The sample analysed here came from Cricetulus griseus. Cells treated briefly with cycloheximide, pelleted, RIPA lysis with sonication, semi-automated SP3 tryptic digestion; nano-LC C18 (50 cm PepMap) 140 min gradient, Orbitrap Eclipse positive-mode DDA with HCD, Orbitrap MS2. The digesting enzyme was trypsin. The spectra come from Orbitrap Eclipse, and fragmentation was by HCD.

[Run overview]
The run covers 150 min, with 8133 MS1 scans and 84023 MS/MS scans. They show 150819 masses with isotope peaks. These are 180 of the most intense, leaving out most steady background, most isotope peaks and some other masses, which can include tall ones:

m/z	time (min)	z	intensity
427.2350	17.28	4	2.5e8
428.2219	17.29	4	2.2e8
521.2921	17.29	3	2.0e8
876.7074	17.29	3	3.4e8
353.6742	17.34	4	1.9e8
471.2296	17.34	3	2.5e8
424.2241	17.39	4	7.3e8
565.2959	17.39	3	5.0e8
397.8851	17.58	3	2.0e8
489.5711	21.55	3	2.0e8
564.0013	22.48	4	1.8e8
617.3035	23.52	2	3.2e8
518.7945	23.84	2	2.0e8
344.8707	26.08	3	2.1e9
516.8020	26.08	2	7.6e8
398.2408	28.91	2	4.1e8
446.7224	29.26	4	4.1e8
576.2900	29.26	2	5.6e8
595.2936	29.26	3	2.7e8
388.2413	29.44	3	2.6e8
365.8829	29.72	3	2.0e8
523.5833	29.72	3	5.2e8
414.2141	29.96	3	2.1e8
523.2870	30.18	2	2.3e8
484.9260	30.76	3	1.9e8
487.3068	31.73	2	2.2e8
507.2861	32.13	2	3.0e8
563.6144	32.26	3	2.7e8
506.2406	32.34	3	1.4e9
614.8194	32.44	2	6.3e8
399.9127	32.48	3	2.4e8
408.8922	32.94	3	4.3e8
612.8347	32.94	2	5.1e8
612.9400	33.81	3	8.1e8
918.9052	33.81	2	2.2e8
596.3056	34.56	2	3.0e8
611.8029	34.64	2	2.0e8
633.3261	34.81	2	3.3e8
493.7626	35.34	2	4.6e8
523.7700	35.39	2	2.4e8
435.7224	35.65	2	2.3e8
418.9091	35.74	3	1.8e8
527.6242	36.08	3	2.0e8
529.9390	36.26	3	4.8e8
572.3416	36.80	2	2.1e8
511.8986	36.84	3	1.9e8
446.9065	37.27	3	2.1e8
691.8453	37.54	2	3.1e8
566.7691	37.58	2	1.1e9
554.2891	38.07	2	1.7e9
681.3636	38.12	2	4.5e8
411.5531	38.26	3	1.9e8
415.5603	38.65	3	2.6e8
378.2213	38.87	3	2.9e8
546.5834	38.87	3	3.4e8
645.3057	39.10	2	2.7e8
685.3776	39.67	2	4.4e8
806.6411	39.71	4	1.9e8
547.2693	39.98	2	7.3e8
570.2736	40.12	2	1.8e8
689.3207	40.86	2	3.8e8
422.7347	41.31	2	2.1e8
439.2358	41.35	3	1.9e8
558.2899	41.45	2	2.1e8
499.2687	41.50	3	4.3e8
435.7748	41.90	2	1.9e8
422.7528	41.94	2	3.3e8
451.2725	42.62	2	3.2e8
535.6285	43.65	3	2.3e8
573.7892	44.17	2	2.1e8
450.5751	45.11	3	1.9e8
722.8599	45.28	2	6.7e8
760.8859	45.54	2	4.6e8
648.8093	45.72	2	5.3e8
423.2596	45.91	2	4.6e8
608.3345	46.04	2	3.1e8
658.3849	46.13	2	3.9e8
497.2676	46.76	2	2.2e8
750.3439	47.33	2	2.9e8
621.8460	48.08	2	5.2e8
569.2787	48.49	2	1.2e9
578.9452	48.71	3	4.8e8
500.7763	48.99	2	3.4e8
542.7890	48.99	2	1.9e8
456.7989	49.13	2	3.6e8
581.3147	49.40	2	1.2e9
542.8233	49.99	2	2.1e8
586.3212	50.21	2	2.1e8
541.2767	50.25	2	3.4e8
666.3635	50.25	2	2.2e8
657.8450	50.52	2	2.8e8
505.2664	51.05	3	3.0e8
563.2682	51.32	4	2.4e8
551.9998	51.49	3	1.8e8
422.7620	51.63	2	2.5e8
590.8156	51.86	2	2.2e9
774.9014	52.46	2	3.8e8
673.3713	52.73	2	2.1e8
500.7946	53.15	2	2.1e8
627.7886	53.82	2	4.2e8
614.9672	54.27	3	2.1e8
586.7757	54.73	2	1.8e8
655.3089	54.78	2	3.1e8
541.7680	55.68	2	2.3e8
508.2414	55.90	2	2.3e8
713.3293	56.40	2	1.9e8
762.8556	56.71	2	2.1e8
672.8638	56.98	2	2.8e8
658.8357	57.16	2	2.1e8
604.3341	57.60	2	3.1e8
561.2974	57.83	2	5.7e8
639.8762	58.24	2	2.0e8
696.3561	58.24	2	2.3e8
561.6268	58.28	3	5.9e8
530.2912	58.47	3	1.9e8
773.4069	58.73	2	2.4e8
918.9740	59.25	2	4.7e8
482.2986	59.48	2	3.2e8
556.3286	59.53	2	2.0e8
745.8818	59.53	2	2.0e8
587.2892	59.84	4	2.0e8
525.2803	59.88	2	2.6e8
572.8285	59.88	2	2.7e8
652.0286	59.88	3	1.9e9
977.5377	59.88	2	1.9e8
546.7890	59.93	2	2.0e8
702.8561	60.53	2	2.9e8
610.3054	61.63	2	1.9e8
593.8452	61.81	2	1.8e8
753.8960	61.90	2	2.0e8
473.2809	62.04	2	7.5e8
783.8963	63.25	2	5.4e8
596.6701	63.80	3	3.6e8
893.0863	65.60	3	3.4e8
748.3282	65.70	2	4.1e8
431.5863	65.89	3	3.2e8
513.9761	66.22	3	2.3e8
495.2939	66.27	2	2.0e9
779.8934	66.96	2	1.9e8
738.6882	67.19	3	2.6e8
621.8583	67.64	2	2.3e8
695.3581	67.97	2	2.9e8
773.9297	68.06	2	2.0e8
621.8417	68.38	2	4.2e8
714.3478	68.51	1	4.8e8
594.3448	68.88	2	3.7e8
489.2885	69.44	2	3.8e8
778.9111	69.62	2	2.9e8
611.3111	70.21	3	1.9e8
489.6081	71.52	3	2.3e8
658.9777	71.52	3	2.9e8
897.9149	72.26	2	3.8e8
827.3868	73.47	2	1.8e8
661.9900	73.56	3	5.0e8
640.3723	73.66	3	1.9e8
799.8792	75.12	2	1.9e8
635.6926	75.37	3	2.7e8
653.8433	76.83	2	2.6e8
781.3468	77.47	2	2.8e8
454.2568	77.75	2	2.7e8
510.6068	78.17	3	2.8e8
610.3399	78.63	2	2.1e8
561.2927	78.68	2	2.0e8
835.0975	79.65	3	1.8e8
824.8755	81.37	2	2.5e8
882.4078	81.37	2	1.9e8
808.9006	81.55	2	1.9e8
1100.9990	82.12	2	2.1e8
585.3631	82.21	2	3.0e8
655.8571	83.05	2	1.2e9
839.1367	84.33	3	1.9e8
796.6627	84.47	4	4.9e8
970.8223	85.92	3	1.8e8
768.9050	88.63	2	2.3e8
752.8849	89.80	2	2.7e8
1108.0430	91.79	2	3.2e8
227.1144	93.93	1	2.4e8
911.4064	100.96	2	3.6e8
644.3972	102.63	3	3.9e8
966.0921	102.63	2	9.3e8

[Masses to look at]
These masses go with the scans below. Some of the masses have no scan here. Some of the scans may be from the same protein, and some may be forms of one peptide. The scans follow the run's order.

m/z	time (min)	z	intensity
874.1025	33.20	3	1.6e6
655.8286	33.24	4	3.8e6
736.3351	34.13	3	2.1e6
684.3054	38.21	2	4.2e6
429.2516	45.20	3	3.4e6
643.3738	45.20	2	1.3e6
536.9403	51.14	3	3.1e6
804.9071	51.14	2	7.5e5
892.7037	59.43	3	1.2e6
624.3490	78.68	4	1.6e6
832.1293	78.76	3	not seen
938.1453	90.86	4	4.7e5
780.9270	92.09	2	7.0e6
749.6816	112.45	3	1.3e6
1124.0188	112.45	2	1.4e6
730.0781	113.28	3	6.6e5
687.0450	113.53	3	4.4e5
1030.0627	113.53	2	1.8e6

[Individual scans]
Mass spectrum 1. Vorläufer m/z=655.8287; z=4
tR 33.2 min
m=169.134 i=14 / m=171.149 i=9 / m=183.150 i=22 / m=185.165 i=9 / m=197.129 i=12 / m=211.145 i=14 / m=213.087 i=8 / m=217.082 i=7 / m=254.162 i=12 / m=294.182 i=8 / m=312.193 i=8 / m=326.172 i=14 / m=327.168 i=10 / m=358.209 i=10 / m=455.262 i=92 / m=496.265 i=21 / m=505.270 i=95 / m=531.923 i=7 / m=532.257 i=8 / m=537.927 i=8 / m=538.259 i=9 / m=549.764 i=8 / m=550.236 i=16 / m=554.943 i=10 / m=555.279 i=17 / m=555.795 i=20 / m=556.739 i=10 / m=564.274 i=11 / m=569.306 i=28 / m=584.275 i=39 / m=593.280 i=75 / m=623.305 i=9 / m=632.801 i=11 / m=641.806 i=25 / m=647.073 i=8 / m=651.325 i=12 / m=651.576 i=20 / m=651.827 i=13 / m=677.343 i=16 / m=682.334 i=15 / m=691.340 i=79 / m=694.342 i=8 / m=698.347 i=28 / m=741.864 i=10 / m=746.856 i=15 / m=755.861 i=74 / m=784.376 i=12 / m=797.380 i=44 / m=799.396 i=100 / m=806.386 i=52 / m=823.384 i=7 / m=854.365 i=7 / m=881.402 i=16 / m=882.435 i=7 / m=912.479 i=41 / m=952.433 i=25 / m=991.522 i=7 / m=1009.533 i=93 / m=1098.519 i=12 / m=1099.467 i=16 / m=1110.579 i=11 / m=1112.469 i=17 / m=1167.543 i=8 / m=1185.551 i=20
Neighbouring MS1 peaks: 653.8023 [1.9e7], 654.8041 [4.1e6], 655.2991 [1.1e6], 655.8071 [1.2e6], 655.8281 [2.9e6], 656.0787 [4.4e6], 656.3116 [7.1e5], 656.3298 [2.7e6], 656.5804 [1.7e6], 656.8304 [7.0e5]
Annotated peaks: 358.21 [y3] | 455.26 [y4] | 569.31 [y5] | 698.35 [y6] | 799.40 [y7] | 912.48 [y8] | 1009.53 [y9] | 505.27 [y9²⁺] | 1110.58 [y10] | 555.80 [y10²⁺] | 254.16 [b2] | 1098.52 [b9] | 549.76 [b9²⁺] | 1185.55 [b10] | 593.28 [b10²⁺] | 641.81 [b11²⁺] | 691.34 [b12²⁺] | 755.86 [b13²⁺] | 806.39 [b14²⁺] | 537.93 [b14³⁺] | 991.52 [y9-H2O] | 496.27 [y9-H2O²⁺] | 1167.54 [b10-H2O] | 584.28 [b10-H2O²⁺] | 632.80 [b11-H2O²⁺] | 682.33 [b12-H2O²⁺] | 746.86 [b13-H2O²⁺] | 797.38 [b14-H2O²⁺] | 651.33 [prec-H2O⁴⁺] | 651.58 [prec-NH3⁴⁺] | 169.13 [PV-CO internal] | 183.15 [PL-CO internal] | 197.13 [PV internal] | 211.15 [PL internal] | 217.08 [ES internal] | 294.18 [TPL-H2O internal] | 312.19 [TPL internal] | 326.17 [PVE internal] | 555.28 [PLTEN internal] | 538.26 [b14³⁺ M+1] | 651.83 [prec-NH3⁴⁺ M+1]
Potential peptides:
- RPNKQEESESPVETPLTENPPNK, near certain, 99%

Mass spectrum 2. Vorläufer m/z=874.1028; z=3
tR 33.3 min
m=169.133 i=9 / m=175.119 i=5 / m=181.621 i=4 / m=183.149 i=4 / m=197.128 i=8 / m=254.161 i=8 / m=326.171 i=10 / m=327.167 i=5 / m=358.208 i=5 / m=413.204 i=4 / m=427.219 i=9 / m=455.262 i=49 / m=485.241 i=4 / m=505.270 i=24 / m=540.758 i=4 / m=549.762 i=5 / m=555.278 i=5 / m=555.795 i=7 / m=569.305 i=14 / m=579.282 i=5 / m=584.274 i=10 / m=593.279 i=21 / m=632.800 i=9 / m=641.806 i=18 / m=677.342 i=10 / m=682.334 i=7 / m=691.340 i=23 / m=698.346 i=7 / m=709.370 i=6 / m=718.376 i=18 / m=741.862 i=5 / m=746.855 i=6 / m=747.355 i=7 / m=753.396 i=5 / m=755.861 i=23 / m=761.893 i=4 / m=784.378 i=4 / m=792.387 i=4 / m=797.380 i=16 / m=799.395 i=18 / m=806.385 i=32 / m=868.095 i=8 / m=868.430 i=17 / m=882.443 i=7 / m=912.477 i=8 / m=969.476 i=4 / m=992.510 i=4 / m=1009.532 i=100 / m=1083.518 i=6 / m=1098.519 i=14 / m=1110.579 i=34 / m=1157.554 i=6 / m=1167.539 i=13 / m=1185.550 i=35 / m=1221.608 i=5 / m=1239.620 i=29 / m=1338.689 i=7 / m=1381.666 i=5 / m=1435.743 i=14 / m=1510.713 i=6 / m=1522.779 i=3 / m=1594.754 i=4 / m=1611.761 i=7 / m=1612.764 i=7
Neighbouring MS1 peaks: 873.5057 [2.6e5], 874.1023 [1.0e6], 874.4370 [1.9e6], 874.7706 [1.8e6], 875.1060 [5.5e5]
The same neutral mass as scan 1, in a different charge state and at about the same time. The peaks in common include that scan's y5, y6, y7, y8, y9, y9²⁺, y10 and y10²⁺.
Annotated peaks: 358.21 [y3] | 455.26 [y4] | 569.31 [y5] | 698.35 [y6] | 799.40 [y7] | 912.48 [y8] | 1009.53 [y9] | 505.27 [y9²⁺] | 1110.58 [y10] | 555.80 [y10²⁺] | 1239.62 [y11] | 1338.69 [y12] | 1435.74 [y13] | 718.38 [y13²⁺] | 1522.78 [y14] | 761.89 [y14²⁺] | 254.16 [b2] | 753.40 [b6] | 882.44 [b7] | 969.48 [b8] | 485.24 [b8²⁺] | 1098.52 [b9] | 549.76 [b9²⁺] | 1185.55 [b10] | 593.28 [b10²⁺] | 641.81 [b11²⁺] | 1381.67 [b12] | 691.34 [b12²⁺] | 1510.71 [b13] | 755.86 [b13²⁺] | 1611.76 [b14] | 806.39 [b14²⁺] | 1083.52 [b19²⁺] | 992.51 [y9-NH3] | 1221.61 [y11-H2O] | 709.37 [y13-H2O²⁺] | 540.76 [b9-H2O²⁺] | 1167.54 [b10-H2O] | 584.27 [b10-H2O²⁺] | 632.80 [b11-H2O²⁺] | 682.33 [b12-H2O²⁺] | 746.86 [b13-H2O²⁺] | 797.38 [b14-H2O²⁺] | 1157.55 [a10] | 868.10 [prec-H2O³⁺] | 868.43 [prec-NH3³⁺] | 169.13 [PV-CO internal] | 197.13 [PV internal] | 326.17 [PVE internal] | 413.20 [ESPV internal] | 427.22 [PVET internal] | 555.28 [PLTEN internal] | 747.36 [b13-H2O²⁺ M+1] | 1612.76 [b14 M+1]
Potential peptides:
- RPNKQEESESPVETPLTENPPNK, near certain, 99%

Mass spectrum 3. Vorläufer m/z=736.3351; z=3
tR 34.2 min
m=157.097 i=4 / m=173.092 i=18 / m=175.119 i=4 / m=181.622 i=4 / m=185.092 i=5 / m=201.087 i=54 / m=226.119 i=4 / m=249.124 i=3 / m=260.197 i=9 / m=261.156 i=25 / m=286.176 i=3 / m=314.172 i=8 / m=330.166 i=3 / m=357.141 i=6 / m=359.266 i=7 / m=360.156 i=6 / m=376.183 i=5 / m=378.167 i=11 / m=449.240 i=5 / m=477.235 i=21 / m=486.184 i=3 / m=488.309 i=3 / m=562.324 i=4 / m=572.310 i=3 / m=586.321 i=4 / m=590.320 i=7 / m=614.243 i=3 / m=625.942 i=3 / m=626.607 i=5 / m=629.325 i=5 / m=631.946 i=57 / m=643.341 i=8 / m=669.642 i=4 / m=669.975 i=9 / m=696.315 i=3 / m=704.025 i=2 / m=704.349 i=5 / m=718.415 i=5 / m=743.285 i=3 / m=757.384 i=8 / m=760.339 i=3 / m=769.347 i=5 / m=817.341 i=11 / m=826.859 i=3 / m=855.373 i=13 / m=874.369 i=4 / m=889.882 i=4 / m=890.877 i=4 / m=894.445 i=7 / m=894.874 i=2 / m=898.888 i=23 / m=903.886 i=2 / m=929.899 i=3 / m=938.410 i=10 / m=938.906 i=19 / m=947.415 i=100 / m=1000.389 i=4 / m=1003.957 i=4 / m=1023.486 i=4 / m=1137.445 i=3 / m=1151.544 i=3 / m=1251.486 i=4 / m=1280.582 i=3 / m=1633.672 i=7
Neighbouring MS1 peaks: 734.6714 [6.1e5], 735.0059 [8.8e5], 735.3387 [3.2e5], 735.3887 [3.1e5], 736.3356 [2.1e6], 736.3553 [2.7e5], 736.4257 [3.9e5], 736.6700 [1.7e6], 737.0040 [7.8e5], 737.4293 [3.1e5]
Annotated peaks: 261.16 [y2] | 376.18 [y3] | 586.32 [y5] | 643.34 [y6] | 757.38 [y7] | 894.45 [y8] | 1023.49 [y9] | 1151.54 [y10] | 1280.58 [y11] | 769.35 [y13²⁺] | 826.86 [y14²⁺] | 855.37 [y15²⁺] | 898.89 [y16²⁺] | 947.42 [y17²⁺] | 631.95 [y17³⁺] | 1003.96 [y18²⁺] | 669.64 [y18³⁺] | 201.09 [b2] | 314.17 [b3] | 696.32 [y12-NH3²⁺] | 760.34 [y13-H2O²⁺] | 889.88 [y16-H2O²⁺] | 938.41 [y17-H2O²⁺] | 938.91 [y17-NH3²⁺] | 173.09 [a2] | 286.18 [a3] | 157.10 [PS-CO internal] | 185.09 [PS internal] | 357.14 [PSGD internal] | 486.18 [PSGDE internal] | 614.24 [PSGDEQ internal] | 669.98 [y18³⁺ M+1]
Potential peptides:
- AEIPSGDEQEQEHNGPLDNK, near certain, 99%

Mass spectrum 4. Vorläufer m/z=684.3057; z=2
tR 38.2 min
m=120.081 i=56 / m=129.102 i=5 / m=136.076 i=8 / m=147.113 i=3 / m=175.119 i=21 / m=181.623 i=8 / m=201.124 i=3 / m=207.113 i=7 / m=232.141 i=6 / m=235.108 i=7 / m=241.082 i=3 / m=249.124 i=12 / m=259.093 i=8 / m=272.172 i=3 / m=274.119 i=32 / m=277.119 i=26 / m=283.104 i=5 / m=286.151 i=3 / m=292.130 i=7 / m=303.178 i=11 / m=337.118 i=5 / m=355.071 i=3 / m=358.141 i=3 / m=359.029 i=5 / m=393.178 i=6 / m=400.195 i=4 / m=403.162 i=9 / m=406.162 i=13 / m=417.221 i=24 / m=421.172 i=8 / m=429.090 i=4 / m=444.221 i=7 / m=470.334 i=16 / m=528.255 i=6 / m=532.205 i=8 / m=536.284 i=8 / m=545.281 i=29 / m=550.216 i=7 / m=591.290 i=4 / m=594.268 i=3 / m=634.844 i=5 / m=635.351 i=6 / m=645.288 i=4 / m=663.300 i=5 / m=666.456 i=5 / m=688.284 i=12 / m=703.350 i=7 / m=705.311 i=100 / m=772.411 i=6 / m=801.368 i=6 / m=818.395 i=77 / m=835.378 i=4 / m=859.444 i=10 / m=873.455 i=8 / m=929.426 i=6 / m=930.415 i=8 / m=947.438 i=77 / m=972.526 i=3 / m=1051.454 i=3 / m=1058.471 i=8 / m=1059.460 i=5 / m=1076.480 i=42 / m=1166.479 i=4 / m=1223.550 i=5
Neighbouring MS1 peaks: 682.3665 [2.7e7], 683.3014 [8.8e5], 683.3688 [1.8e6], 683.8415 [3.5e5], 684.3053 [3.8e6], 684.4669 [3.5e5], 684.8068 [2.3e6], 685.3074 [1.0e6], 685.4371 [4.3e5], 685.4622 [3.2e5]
Annotated peaks: 175.12 [y1] | 303.18 [y2] | 417.22 [y3] | 545.28 [y4] | 705.31 [y5] | 818.40 [y6] | 947.44 [y7] | 1076.48 [y8] | 1223.55 [y9] | 292.13 [b3] | 421.17 [b4] | 550.22 [b5] | 663.30 [b6] | 286.15 [y2-NH3] | 400.20 [y3-NH3] | 528.26 [y4-NH3] | 688.28 [y5-NH3] | 801.37 [y6-NH3] | 929.43 [y7-H2O] | 930.42 [y7-NH3] | 1058.47 [y8-H2O] | 1059.46 [y8-NH3] | 274.12 [b3-H2O] | 403.16 [b4-H2O] | 532.21 [b5-H2O] | 645.29 [b6-H2O] | 393.18 [a4] | 207.11 [SF-CO internal] | 235.11 [SF internal] | 241.08 [EE-H2O internal] | 249.12 [FE-CO internal] | 259.09 [EE internal] | 277.12 [FE internal] | 406.16 [FEE internal] | 120.08 [imm(F)]
Potential peptides:
- GSFEELC[Carbamidomethyl]QNQR, near certain, 99%

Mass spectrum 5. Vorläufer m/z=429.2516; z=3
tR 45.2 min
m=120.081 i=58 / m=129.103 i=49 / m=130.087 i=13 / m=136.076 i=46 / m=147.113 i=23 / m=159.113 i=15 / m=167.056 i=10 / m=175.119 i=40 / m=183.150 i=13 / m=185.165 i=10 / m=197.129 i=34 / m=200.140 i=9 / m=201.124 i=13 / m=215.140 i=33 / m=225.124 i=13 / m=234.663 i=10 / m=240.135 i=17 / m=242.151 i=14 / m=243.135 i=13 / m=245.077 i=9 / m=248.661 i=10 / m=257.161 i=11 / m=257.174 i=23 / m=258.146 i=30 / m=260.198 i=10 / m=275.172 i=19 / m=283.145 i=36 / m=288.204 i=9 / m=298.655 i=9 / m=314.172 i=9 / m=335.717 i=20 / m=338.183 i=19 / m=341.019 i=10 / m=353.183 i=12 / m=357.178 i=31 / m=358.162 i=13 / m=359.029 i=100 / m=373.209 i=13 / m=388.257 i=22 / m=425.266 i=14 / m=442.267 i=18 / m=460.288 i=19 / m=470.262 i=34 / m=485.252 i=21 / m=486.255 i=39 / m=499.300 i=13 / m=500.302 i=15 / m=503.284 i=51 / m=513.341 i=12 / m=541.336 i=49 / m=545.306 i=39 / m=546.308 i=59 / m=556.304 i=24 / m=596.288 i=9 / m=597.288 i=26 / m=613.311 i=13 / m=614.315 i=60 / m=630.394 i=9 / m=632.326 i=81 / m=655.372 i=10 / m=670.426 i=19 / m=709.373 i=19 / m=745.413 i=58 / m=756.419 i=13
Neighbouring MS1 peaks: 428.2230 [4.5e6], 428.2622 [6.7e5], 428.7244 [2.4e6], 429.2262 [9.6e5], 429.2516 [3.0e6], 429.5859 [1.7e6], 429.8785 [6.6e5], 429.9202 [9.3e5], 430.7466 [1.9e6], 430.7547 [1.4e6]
Annotated peaks: 147.11 [y1] | 275.17 [y2] | 388.26 [y3] | 503.28 [y4] | 632.33 [y5] | 745.41 [y6] | 373.21 [y6²⁺] | 541.34 [b5] | 129.10 [y1-H2O] | 130.09 [y1-NH3] | 257.16 [y2-H2O] | 258.15 [y2-NH3] | 486.26 [y4-NH3] | 614.32 [y5-H2O] | 513.34 [a5] | 314.17 [EAI internal] | 357.18 [DLQ internal] | 358.16 [LED internal] | 442.27 [KEAI internal]
Potential peptides:
- VKEAILEDLQK, near certain, 99%

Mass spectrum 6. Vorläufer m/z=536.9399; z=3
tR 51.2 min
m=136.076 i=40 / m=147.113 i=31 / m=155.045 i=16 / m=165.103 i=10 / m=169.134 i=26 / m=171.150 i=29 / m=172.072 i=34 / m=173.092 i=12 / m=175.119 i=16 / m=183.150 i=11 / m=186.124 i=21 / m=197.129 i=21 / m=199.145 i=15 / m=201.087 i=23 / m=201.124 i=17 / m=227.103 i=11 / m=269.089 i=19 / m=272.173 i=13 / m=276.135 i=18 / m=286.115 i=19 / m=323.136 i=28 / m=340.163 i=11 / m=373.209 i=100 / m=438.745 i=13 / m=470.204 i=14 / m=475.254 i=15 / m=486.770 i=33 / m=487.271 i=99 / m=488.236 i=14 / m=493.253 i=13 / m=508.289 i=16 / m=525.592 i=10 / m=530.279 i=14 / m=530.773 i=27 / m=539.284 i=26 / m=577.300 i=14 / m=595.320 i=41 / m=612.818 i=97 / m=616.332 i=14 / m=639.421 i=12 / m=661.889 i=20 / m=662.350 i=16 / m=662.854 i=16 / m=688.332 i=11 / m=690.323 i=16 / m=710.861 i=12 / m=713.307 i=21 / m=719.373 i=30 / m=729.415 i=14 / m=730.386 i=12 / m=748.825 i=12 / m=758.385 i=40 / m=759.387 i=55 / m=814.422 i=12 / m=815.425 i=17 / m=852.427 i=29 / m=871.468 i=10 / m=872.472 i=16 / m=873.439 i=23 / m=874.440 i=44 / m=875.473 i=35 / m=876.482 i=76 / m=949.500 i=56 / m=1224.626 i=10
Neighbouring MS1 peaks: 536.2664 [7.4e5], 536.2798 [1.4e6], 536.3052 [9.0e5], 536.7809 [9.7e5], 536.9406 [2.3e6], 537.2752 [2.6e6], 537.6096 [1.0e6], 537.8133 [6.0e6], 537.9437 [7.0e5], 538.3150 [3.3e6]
Annotated peaks: 147.11 [y1] | 373.21 [y3] | 488.24 [y4] | 616.33 [y5] | 729.42 [y6] | 949.50 [y8] | 475.25 [y8²⁺] | 539.28 [y9²⁺] | 1224.63 [y10] | 612.82 [y10²⁺] | 662.35 [y11²⁺] | 719.37 [y12²⁺] | 172.07 [b2] | 286.12 [b3] | 530.28 [y9-H2O²⁺] | 530.77 [y9-NH3²⁺] | 710.86 [y12-NH3²⁺] | 155.05 [b2-NH3] | 269.09 [b3-NH3] | 136.08 [imm(Y)] | 662.85 [y11²⁺ M+1]
Potential peptides:
- GNNVFQGYLKDPEK, near certain, 99%

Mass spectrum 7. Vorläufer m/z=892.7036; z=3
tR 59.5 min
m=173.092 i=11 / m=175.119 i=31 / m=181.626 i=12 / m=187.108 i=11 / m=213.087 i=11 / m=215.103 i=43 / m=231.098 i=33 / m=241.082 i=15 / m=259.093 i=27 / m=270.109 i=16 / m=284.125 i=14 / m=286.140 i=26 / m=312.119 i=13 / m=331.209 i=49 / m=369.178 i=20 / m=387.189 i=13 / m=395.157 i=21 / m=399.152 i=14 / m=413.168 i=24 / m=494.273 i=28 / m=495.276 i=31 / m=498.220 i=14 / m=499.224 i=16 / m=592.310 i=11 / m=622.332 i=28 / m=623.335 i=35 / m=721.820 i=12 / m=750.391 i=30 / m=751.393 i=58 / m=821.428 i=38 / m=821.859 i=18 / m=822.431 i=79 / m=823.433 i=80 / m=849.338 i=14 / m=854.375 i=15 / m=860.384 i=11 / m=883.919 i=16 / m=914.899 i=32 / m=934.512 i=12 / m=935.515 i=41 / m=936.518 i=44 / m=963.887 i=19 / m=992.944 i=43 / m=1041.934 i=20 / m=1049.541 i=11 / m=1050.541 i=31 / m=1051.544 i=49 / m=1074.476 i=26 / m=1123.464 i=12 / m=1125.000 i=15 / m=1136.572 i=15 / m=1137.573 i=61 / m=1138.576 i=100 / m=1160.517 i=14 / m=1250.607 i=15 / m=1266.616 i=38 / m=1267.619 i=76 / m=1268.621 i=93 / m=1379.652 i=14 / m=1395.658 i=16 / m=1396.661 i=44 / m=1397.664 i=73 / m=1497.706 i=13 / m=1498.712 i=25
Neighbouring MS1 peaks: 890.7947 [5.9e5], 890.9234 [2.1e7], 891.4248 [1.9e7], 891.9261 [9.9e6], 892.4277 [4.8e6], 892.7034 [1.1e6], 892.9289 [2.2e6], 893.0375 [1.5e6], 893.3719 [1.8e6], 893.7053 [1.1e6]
Annotated peaks: 592.31 [y6] | 963.89 [y16²⁺] | 1041.93 [y18²⁺] | 1123.46 [y19²⁺] | 259.09 [b2] | 187.11 [y2-NH3] | 721.82 [y13-H3PO4²⁺] | 821.86 [y15-H3PO4²⁺] | 914.90 [y16-H3PO4²⁺] | 992.94 [y18-H3PO4²⁺] | 1074.48 [y19-H3PO4²⁺] | 1125.00 [y20-H3PO4²⁺] | 1160.52 [y21-H3PO4²⁺] | 241.08 [b2-H2O] | 312.12 [b3-H2O] | 413.17 [b4-H2O] | 231.10 [a2]
Potential peptides:
- EEATYGVWAEHDS[Phospho]DEERPSFGGK, likely, 80%
- another sequence or form, long shot, 20%

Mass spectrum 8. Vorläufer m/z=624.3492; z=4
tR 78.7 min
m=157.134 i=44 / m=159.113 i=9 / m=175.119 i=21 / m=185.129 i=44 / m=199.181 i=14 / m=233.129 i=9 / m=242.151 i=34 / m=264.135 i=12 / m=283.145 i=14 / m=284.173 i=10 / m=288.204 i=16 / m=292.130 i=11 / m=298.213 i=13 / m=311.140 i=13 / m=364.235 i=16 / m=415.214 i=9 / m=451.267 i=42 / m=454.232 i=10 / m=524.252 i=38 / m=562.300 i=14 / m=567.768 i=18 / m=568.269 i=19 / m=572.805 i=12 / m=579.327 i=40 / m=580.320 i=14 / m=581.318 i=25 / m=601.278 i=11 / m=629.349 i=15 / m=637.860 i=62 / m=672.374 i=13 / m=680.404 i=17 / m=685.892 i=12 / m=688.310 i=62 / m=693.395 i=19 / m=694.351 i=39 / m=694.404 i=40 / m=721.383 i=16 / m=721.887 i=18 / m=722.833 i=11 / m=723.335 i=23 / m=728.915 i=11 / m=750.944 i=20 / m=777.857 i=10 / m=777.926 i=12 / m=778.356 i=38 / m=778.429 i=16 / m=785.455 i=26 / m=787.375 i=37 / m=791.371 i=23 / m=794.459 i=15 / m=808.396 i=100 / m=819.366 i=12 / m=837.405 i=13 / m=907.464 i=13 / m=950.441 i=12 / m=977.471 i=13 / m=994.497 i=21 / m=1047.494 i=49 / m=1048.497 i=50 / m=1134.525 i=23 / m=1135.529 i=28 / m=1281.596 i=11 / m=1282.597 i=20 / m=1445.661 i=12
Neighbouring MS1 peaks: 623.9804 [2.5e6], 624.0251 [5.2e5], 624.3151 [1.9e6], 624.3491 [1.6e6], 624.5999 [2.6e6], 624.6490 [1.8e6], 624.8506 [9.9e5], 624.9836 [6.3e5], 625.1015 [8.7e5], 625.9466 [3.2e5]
Annotated peaks: 175.12 [y1] | 288.20 [y2] | 451.27 [y3] | 579.33 [y4] | 694.35 [y5] | 808.40 [y6] | 907.46 [y7] | 454.23 [y7²⁺] | 994.50 [y8] | 364.24 [b3] | 693.40 [b6] | 581.32 [b10²⁺] | 637.86 [b11²⁺] | 694.40 [b12²⁺] | 750.94 [b13²⁺] | 794.46 [b14²⁺] | 791.37 [y6-NH3] | 977.47 [y8-NH3] | 562.30 [b5-H2O] | 572.81 [b10-NH3²⁺] | 629.35 [b11-NH3²⁺] | 685.89 [b12-NH3²⁺] | 785.46 [b14-H2O²⁺] | 199.18 [a2] | 264.14 [QY-CO internal] | 292.13 [QY internal] | 680.40 [PENILL internal]
Potential peptides:
- IIHTDIKPENILLSVNDQYIR, near certain, 99%
Apparently also in the isolation window: ALIQYFSPYVSADMHK, 3+, precursor 623.98. Ions: 185.13 [b2] | 284.17 [y2] | 298.21 [b3] | 415.21 [y3] | 601.28 [y5] | 688.31 [y6] | 787.38 [y7] | 950.44 [y8] | 1047.49 [y9] | 1134.53 [y10] | 1281.60 [y11]

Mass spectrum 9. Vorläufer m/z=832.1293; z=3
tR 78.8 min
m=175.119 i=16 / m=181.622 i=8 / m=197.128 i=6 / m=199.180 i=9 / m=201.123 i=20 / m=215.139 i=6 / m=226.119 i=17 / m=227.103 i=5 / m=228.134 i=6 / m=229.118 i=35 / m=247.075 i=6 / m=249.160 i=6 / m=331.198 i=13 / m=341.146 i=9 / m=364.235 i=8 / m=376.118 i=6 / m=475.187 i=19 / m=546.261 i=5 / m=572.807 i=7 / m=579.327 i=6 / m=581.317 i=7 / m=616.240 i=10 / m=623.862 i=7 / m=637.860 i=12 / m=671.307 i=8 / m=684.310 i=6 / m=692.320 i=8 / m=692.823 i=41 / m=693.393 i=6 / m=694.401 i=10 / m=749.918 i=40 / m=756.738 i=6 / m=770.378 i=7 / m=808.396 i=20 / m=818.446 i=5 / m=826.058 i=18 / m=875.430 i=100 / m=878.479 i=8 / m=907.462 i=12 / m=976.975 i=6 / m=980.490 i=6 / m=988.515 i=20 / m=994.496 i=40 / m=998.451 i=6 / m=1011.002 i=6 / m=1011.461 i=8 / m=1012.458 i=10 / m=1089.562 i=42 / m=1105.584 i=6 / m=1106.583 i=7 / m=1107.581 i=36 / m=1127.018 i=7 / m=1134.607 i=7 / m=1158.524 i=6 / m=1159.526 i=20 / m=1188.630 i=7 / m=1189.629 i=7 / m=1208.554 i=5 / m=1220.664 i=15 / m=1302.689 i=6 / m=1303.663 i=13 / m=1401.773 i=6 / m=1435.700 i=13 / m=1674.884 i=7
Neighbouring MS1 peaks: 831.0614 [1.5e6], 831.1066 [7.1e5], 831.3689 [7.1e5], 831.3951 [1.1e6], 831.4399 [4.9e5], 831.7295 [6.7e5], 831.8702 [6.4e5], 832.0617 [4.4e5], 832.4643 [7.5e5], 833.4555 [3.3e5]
Same neutral mass as scan 8, in a different charge state and at about the same time. Shared peaks include that scan's b10²⁺, b11²⁺, b12²⁺, y1, y4, y6, y7 and y8.
Annotated peaks: 175.12 [y1] | 579.33 [y4] | 808.40 [y6] | 907.46 [y7] | 994.50 [y8] | 1107.58 [y9] | 1220.66 [y10] | 1134.61 [y19²⁺] | 756.74 [y19³⁺] | 364.24 [b3] | 693.39 [b6] | 581.32 [b10²⁺] | 637.86 [b11²⁺] | 694.40 [b12²⁺] | 1089.56 [y9-H2O] | 572.81 [b10-NH3²⁺] | 199.18 [a2] | 341.15 [PEN internal]
Potential peptides:
- IIHTDIKPENILLSVNDQYIR, near certain, 99%

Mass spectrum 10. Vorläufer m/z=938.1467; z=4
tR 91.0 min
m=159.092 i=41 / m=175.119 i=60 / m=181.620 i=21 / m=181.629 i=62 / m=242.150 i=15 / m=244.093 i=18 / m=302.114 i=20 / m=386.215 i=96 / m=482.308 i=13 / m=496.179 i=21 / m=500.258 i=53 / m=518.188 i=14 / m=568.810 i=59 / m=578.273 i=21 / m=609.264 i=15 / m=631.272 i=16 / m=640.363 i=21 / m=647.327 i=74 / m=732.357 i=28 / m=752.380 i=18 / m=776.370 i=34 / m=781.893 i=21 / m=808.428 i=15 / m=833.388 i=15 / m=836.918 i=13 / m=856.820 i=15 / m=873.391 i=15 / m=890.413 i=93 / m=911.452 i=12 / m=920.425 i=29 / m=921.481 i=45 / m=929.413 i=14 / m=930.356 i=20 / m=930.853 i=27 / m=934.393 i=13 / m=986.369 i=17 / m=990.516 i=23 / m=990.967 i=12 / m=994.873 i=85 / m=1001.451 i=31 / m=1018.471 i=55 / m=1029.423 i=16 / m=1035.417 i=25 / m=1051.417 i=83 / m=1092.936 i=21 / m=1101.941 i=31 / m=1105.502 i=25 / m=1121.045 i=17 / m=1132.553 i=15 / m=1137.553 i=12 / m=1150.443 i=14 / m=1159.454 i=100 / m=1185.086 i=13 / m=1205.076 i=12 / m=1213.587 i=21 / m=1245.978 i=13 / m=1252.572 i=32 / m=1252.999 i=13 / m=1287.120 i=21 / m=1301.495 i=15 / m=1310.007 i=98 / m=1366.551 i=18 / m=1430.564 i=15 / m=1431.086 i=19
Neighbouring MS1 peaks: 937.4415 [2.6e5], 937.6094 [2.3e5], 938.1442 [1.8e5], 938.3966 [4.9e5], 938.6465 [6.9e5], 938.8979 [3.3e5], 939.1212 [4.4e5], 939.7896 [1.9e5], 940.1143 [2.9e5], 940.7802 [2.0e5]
Annotated peaks: 175.12 [y1] | 386.22 [y3] | 500.26 [y4] | 647.33 [y5] | 776.37 [y6] | 890.41 [y7] | 1018.47 [y8] | 496.18 [b5] | 609.26 [b6] | 856.82 [b15²⁺] | 930.36 [b16²⁺] | 994.87 [b17²⁺] | 1051.42 [b18²⁺] | 1101.94 [b19²⁺] | 1159.45 [b20²⁺] | 1310.01 [b22²⁺] | 1366.55 [b23²⁺] | 873.39 [y7-NH3] | 1001.45 [y8-NH3] | 986.37 [b17-NH3²⁺] | 1092.94 [b19-H2O²⁺] | 1150.44 [b20-H2O²⁺] | 1301.50 [b22-NH3²⁺] | 242.15 [LQ internal] | 244.09 [EN internal] | 302.11 [DW internal] | 518.19 [TDWD internal] | 159.09 [imm(W)] | 930.85 [b16²⁺ M+1]
Potential peptides:
- DGEGHLDDDDDERENFEITDWDLQNEFNPNR, near certain, 99%

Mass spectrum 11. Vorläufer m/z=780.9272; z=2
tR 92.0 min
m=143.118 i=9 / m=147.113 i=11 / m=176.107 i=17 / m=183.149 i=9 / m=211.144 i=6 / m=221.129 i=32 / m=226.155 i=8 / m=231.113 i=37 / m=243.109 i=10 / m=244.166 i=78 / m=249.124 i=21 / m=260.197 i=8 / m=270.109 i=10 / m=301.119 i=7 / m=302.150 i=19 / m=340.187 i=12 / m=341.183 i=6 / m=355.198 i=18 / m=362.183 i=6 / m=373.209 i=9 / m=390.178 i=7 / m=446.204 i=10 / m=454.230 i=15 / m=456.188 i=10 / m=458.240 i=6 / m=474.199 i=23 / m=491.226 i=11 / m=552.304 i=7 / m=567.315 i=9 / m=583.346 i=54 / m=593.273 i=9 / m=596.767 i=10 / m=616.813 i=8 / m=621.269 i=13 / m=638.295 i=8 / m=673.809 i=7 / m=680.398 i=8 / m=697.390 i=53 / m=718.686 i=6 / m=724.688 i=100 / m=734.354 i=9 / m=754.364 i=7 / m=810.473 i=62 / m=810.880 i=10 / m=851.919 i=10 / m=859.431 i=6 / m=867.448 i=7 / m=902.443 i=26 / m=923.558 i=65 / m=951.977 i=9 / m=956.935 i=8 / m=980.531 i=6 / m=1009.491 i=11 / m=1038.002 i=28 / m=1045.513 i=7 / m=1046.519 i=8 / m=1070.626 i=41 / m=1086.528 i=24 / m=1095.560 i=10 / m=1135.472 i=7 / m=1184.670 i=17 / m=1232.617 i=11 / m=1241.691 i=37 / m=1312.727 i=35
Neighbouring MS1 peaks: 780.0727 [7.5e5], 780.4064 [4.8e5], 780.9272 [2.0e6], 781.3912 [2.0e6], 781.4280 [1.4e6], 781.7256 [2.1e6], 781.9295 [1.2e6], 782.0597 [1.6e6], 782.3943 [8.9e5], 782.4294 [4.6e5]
Annotated peaks: 147.11 [y1] | 244.17 [y2] | 373.21 [y3] | 583.35 [y5] | 697.39 [y6] | 810.47 [y7] | 923.56 [y8] | 1070.63 [y9] | 1184.67 [y10] | 1241.69 [y11] | 1312.73 [y12] | 249.12 [b2] | 491.23 [b5] | 638.30 [b6] | 226.16 [y2-H2O] | 355.20 [y3-H2O] | 231.11 [b2-H2O] | 302.15 [b3-H2O] | 474.20 [b5-NH3] | 621.27 [b6-NH3] | 734.35 [b7-NH3] | 221.13 [a2] | 183.15 [PL-CO internal] | 211.14 [PL internal] | 243.11 [AGN internal] | 340.19 [PLE internal] | 390.18 [AGNF internal] | 454.23 [NPLE internal]
Potential peptides:
- FTAGNFLINPLEPK, near certain, 99%
Apparently also in the isolation window: GLPGDVTNQEVHDLLSDYELK, 3+, precursor 781.39. Ions: 260.20 [y2] | 552.30 [y4] | 754.36 [y6] | 867.45 [y7] | 980.53 [y8] | 1095.56 [y9] | 1232.62 [y10]

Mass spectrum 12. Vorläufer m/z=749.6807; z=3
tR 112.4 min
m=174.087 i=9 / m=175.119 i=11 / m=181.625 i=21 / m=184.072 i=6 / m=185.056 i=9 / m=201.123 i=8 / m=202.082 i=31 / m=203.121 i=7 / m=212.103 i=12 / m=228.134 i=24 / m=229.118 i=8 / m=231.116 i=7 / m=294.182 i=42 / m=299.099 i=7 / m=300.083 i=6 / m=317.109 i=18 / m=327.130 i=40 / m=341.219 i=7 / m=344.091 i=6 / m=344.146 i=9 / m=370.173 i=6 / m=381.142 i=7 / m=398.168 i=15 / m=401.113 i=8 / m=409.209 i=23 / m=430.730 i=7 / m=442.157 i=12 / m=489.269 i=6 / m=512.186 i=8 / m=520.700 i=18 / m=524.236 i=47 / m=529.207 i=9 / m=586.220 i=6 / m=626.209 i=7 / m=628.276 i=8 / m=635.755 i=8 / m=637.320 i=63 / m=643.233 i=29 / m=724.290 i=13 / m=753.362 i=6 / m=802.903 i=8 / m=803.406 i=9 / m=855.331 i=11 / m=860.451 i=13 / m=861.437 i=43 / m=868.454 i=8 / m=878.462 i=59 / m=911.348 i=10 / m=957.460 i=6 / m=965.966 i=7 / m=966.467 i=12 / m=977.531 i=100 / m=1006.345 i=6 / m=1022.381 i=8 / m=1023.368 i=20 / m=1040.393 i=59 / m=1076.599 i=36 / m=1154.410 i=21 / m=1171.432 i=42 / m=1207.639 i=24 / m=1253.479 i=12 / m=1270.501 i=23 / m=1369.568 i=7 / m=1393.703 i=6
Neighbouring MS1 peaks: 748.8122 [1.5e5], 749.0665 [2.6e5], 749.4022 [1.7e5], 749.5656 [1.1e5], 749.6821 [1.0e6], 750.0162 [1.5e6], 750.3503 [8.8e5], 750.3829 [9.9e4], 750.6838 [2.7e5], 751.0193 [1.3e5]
Annotated peaks: 294.18 [y2] | 409.21 [y3] | 524.24 [y4] | 637.32 [y5] | 878.46 [y7] | 977.53 [y8] | 489.27 [y8²⁺] | 1076.60 [y9] | 1207.64 [y10] | 1393.70 [y12] | 802.90 [y14²⁺] | 965.97 [y17²⁺] | 202.08 [b2] | 317.11 [b3] | 643.23 [b6] | 911.35 [b9] | 1040.39 [b10] | 1171.43 [b11] | 1270.50 [b12] | 1369.57 [b13] | 860.45 [y7-H2O] | 861.44 [y7-NH3] | 430.73 [y7-H2O²⁺] | 957.46 [y17-NH3²⁺] | 184.07 [b2-H2O] | 185.06 [b2-NH3] | 299.10 [b3-H2O] | 300.08 [b3-NH3] | 626.21 [b6-NH3] | 1022.38 [b10-H2O] | 1023.37 [b10-NH3] | 1154.41 [b11-NH3] | 1253.48 [b12-NH3] | 174.09 [a2] | 201.12 [LD-CO internal] | 203.12 [MV-CO internal] | 212.10 [PN internal] | 228.13 [VQ internal] | 229.12 [LD internal] | 231.12 [MV internal] | 327.13 [DPN internal] | 341.22 [VQL internal] | 344.15 [LDD internal] | 398.17 [PNGE internal] | 442.16 [DPND internal] | 529.21 [PNGEM internal] | 628.28 [PNGEMV internal] | 803.41 [y14²⁺ M+1] | 966.47 [y17²⁺ M+1]
Potential peptides:
- NSDPNDPNGEMVVQLLDDFK, near certain, 99%

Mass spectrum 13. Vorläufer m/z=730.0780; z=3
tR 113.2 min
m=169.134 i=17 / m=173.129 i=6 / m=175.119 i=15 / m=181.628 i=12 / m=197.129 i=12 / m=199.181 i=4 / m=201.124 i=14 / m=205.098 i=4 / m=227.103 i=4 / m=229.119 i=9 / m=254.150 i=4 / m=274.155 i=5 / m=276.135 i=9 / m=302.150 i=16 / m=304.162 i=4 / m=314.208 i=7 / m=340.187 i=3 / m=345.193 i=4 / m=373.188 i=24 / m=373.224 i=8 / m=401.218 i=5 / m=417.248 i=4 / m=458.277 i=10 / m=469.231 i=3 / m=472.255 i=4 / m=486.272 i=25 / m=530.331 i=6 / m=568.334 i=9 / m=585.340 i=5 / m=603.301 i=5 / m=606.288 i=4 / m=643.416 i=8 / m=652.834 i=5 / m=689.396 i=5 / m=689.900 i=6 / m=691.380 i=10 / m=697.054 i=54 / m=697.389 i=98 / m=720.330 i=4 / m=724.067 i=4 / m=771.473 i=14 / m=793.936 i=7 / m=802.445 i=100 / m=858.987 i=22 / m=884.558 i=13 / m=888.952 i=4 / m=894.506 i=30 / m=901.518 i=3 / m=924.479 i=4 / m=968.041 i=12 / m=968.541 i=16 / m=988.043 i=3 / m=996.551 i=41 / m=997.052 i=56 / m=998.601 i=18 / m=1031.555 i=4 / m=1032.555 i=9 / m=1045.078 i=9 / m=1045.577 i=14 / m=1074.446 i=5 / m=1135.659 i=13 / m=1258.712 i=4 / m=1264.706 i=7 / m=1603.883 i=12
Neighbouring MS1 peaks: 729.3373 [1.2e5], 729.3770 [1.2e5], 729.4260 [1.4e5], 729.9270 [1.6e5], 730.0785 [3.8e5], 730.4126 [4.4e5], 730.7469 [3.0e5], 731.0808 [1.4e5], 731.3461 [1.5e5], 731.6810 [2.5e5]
Annotated peaks: 175.12 [y1] | 304.16 [y2] | 417.25 [y3] | 530.33 [y4] | 643.42 [y5] | 771.47 [y6] | 884.56 [y7] | 998.60 [y8] | 1135.66 [y9] | 568.33 [y9²⁺] | 1264.71 [y10] | 689.40 [y11²⁺] | 1603.88 [y13] | 802.45 [y13²⁺] | 858.99 [y14²⁺] | 894.51 [y15²⁺] | 968.04 [y16²⁺] | 996.55 [y17²⁺] | 1045.08 [y18²⁺] | 697.05 [y18³⁺] | 197.13 [b2] | 254.15 [b3] | 401.22 [b4] | 472.26 [b5] | 585.34 [b6] | 652.83 [b12²⁺] | 793.94 [y13-NH3²⁺] | 988.04 [y17-NH3²⁺] | 169.13 [a2] | 373.22 [a4] | 724.07 [prec-H2O³⁺] | 205.10 [GF internal] | 227.10 [PE internal] | 276.14 [GFA internal] | 302.15 [PGF internal] | 340.19 [LPE internal] | 373.19 [PGFA internal] | 469.23 [PELE internal] | 486.27 [PGFAL internal] | 606.29 [PELEH internal] | 720.33 [PELEHN internal] | 689.90 [y11²⁺ M+1] | 697.39 [y18³⁺ M+1] | 968.54 [y16²⁺ M+1] | 997.05 [y17²⁺ M+1] | 1045.58 [y18²⁺ M+1]
Potential peptides:
- VPGFALPELEHNLQLLIER, near certain, 99%

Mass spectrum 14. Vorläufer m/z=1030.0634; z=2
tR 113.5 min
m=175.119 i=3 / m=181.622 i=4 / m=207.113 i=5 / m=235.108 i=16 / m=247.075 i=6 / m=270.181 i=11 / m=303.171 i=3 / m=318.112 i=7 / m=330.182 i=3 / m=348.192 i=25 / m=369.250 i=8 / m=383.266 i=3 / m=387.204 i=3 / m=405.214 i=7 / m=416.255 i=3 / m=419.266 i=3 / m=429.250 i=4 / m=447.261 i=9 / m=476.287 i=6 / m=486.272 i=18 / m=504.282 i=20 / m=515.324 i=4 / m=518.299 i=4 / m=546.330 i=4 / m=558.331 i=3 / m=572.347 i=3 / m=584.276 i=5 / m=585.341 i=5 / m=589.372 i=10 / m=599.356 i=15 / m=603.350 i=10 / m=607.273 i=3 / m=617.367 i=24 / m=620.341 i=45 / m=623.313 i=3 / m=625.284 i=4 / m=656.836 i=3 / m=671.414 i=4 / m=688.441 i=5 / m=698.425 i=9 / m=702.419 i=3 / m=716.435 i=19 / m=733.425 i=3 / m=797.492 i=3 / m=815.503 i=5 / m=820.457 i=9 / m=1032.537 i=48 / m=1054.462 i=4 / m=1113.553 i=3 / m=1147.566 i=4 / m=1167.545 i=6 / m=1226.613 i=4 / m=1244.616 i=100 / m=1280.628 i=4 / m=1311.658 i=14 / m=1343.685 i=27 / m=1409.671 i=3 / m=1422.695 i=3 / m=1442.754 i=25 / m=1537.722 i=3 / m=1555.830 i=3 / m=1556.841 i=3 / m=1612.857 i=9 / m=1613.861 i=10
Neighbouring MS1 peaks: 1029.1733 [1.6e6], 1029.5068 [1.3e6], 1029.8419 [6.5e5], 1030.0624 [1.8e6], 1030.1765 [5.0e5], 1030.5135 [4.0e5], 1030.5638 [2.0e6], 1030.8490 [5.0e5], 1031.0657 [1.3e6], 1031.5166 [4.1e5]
Annotated peaks: 620.34 [y6] | 733.43 [y7] | 820.46 [y8] | 1032.54 [y10] | 1147.57 [y11] | 1244.62 [y12] | 1343.69 [y13] | 1442.75 [y14] | 1555.83 [y15] | 1612.86 [y16] | 235.11 [b2] | 348.19 [b3] | 447.26 [b4] | 504.28 [b5] | 617.37 [b6] | 716.44 [b7] | 815.50 [b8] | 1226.61 [y12-H2O] | 330.18 [b3-H2O] | 429.25 [b4-H2O] | 486.27 [b5-H2O] | 599.36 [b6-H2O] | 698.43 [b7-H2O] | 797.49 [b8-H2O] | 207.11 [a2] | 419.27 [a4] | 476.29 [a5] | 589.37 [a6] | 688.44 [a7] | 270.18 [LVG internal] | 369.25 [VGIV internal] | 383.27 [LVGI internal] | 625.28 [PDPDSL internal] | 1556.84 [y15 M+1] | 1613.86 [y16 M+1]
Potential peptides:
- SFLVGIVVPDPDSLPSFAAK, near certain, 99%

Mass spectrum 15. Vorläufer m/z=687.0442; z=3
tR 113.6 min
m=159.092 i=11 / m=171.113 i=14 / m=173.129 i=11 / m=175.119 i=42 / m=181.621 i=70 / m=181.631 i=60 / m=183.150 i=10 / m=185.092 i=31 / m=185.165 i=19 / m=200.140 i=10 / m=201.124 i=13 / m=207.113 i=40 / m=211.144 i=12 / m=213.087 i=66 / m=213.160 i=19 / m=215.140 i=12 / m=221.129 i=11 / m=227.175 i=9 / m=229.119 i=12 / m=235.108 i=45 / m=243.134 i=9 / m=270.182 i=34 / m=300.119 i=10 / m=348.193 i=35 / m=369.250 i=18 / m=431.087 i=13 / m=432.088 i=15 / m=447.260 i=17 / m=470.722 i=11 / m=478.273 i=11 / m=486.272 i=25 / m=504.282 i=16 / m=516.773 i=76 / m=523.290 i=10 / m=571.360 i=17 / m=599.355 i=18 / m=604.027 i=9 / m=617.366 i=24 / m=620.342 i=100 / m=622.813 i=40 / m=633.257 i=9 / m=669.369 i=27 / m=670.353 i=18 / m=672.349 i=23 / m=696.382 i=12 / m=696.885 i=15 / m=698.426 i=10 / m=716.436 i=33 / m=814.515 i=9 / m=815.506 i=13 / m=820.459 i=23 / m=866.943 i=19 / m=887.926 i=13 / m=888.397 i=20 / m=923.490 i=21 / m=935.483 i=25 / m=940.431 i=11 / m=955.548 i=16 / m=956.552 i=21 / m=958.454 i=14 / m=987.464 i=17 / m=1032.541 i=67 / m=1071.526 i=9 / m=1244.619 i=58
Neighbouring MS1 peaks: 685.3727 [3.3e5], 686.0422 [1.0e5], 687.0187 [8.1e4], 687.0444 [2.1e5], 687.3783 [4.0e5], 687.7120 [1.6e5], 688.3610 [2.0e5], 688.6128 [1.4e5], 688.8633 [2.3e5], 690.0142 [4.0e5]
Same neutral mass as scan 14, at another charge and at about the same time. Shared peaks include that scan's b5, b6, b7, b8, y6, y8, y10 and y12.
Annotated peaks: 523.29 [y5] | 620.34 [y6] | 820.46 [y8] | 935.48 [y9] | 1032.54 [y10] | 516.77 [y10²⁺] | 1244.62 [y12] | 622.81 [y12²⁺] | 672.35 [y13²⁺] | 235.11 [b2] | 348.19 [b3] | 447.26 [b4] | 504.28 [b5] | 617.37 [b6] | 716.44 [b7] | 815.51 [b8] | 200.14 [y2-H2O] | 201.12 [y2-NH3] | 486.27 [b5-H2O] | 599.36 [b6-H2O] | 698.43 [b7-H2O] | 207.11 [a2] | 171.11 [GI internal] | 183.15 [LP-CO internal] | 185.09 [PS internal] | 185.17 [LV-CO internal] | 211.14 [LP internal] | 213.09 [PD internal] | 213.16 [LV internal] | 270.18 [LVG internal] | 300.12 [PDS internal] | 369.25 [VGIV internal]
Potential peptides:
- SFLVGIVVPDPDSLPSFAAK, near certain, 99%

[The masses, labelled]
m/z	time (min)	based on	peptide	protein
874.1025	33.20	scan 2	RPNKQEESESPVETPLTENPPNK	Srpk1
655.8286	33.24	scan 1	RPNKQEESESPVETPLTENPPNK	Srpk1
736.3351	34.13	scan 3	AEIPSGDEQEQEHNGPLDNK	Srpk1
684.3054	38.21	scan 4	GSFEELC[Carbamidomethyl]QNQR	Acsl5
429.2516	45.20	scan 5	VKEAILEDLQK	Acsl5
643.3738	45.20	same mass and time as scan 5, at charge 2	VKEAILEDLQK	Acsl5
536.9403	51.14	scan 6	GNNVFQGYLKDPEK	Acsl5
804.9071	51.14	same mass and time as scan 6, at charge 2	GNNVFQGYLKDPEK	Acsl5
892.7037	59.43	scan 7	EEATYGVWAEHDS[Phospho]DEERPSFGGK (uncertain)	Tfip11, if the peptide is right
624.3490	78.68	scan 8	IIHTDIKPENILLSVNDQYIR	Srpk1
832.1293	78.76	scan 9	IIHTDIKPENILLSVNDQYIR	Srpk1
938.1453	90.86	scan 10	DGEGHLDDDDDERENFEITDWDLQNEFNPNR	Tfip11
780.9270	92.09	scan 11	FTAGNFLINPLEPK	Srpk1
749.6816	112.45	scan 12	NSDPNDPNGEMVVQLLDDFK	Srpk1
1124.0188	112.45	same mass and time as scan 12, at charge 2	NSDPNDPNGEMVVQLLDDFK	Srpk1
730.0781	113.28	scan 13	VPGFALPELEHNLQLLIER	Tfip11
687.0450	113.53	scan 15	SFLVGIVVPDPDSLPSFAAK	Acsl5
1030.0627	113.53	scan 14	SFLVGIVVPDPDSLPSFAAK	Acsl5

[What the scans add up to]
- Scans 1, 2, 3, 8, 9, 11 and 12: 5 peptides of non-specific serine/threonine protein kinase (Srpk1, A0A9J7F0Y2). These scans cover residues 185-204, 261-281, 354-376, 497-516 and 519-532 of its 701 residues.
- Scans 4, 5, 6, 14 and 15: 4 peptides of Long-chain-fatty-acid--CoA ligase (Acsl5, A0A8C2MK35). These scans cover residues 497-510, 580-599 and 604-625 of its 683 residues.
- Scans 10 and 13: 2 peptides of Tuftelin-interacting protein 11 (Tfip11, A0A061I6B9). These scans cover residues 9-39 and 312-330 of its 837 residues. Scan 7 may belong here too.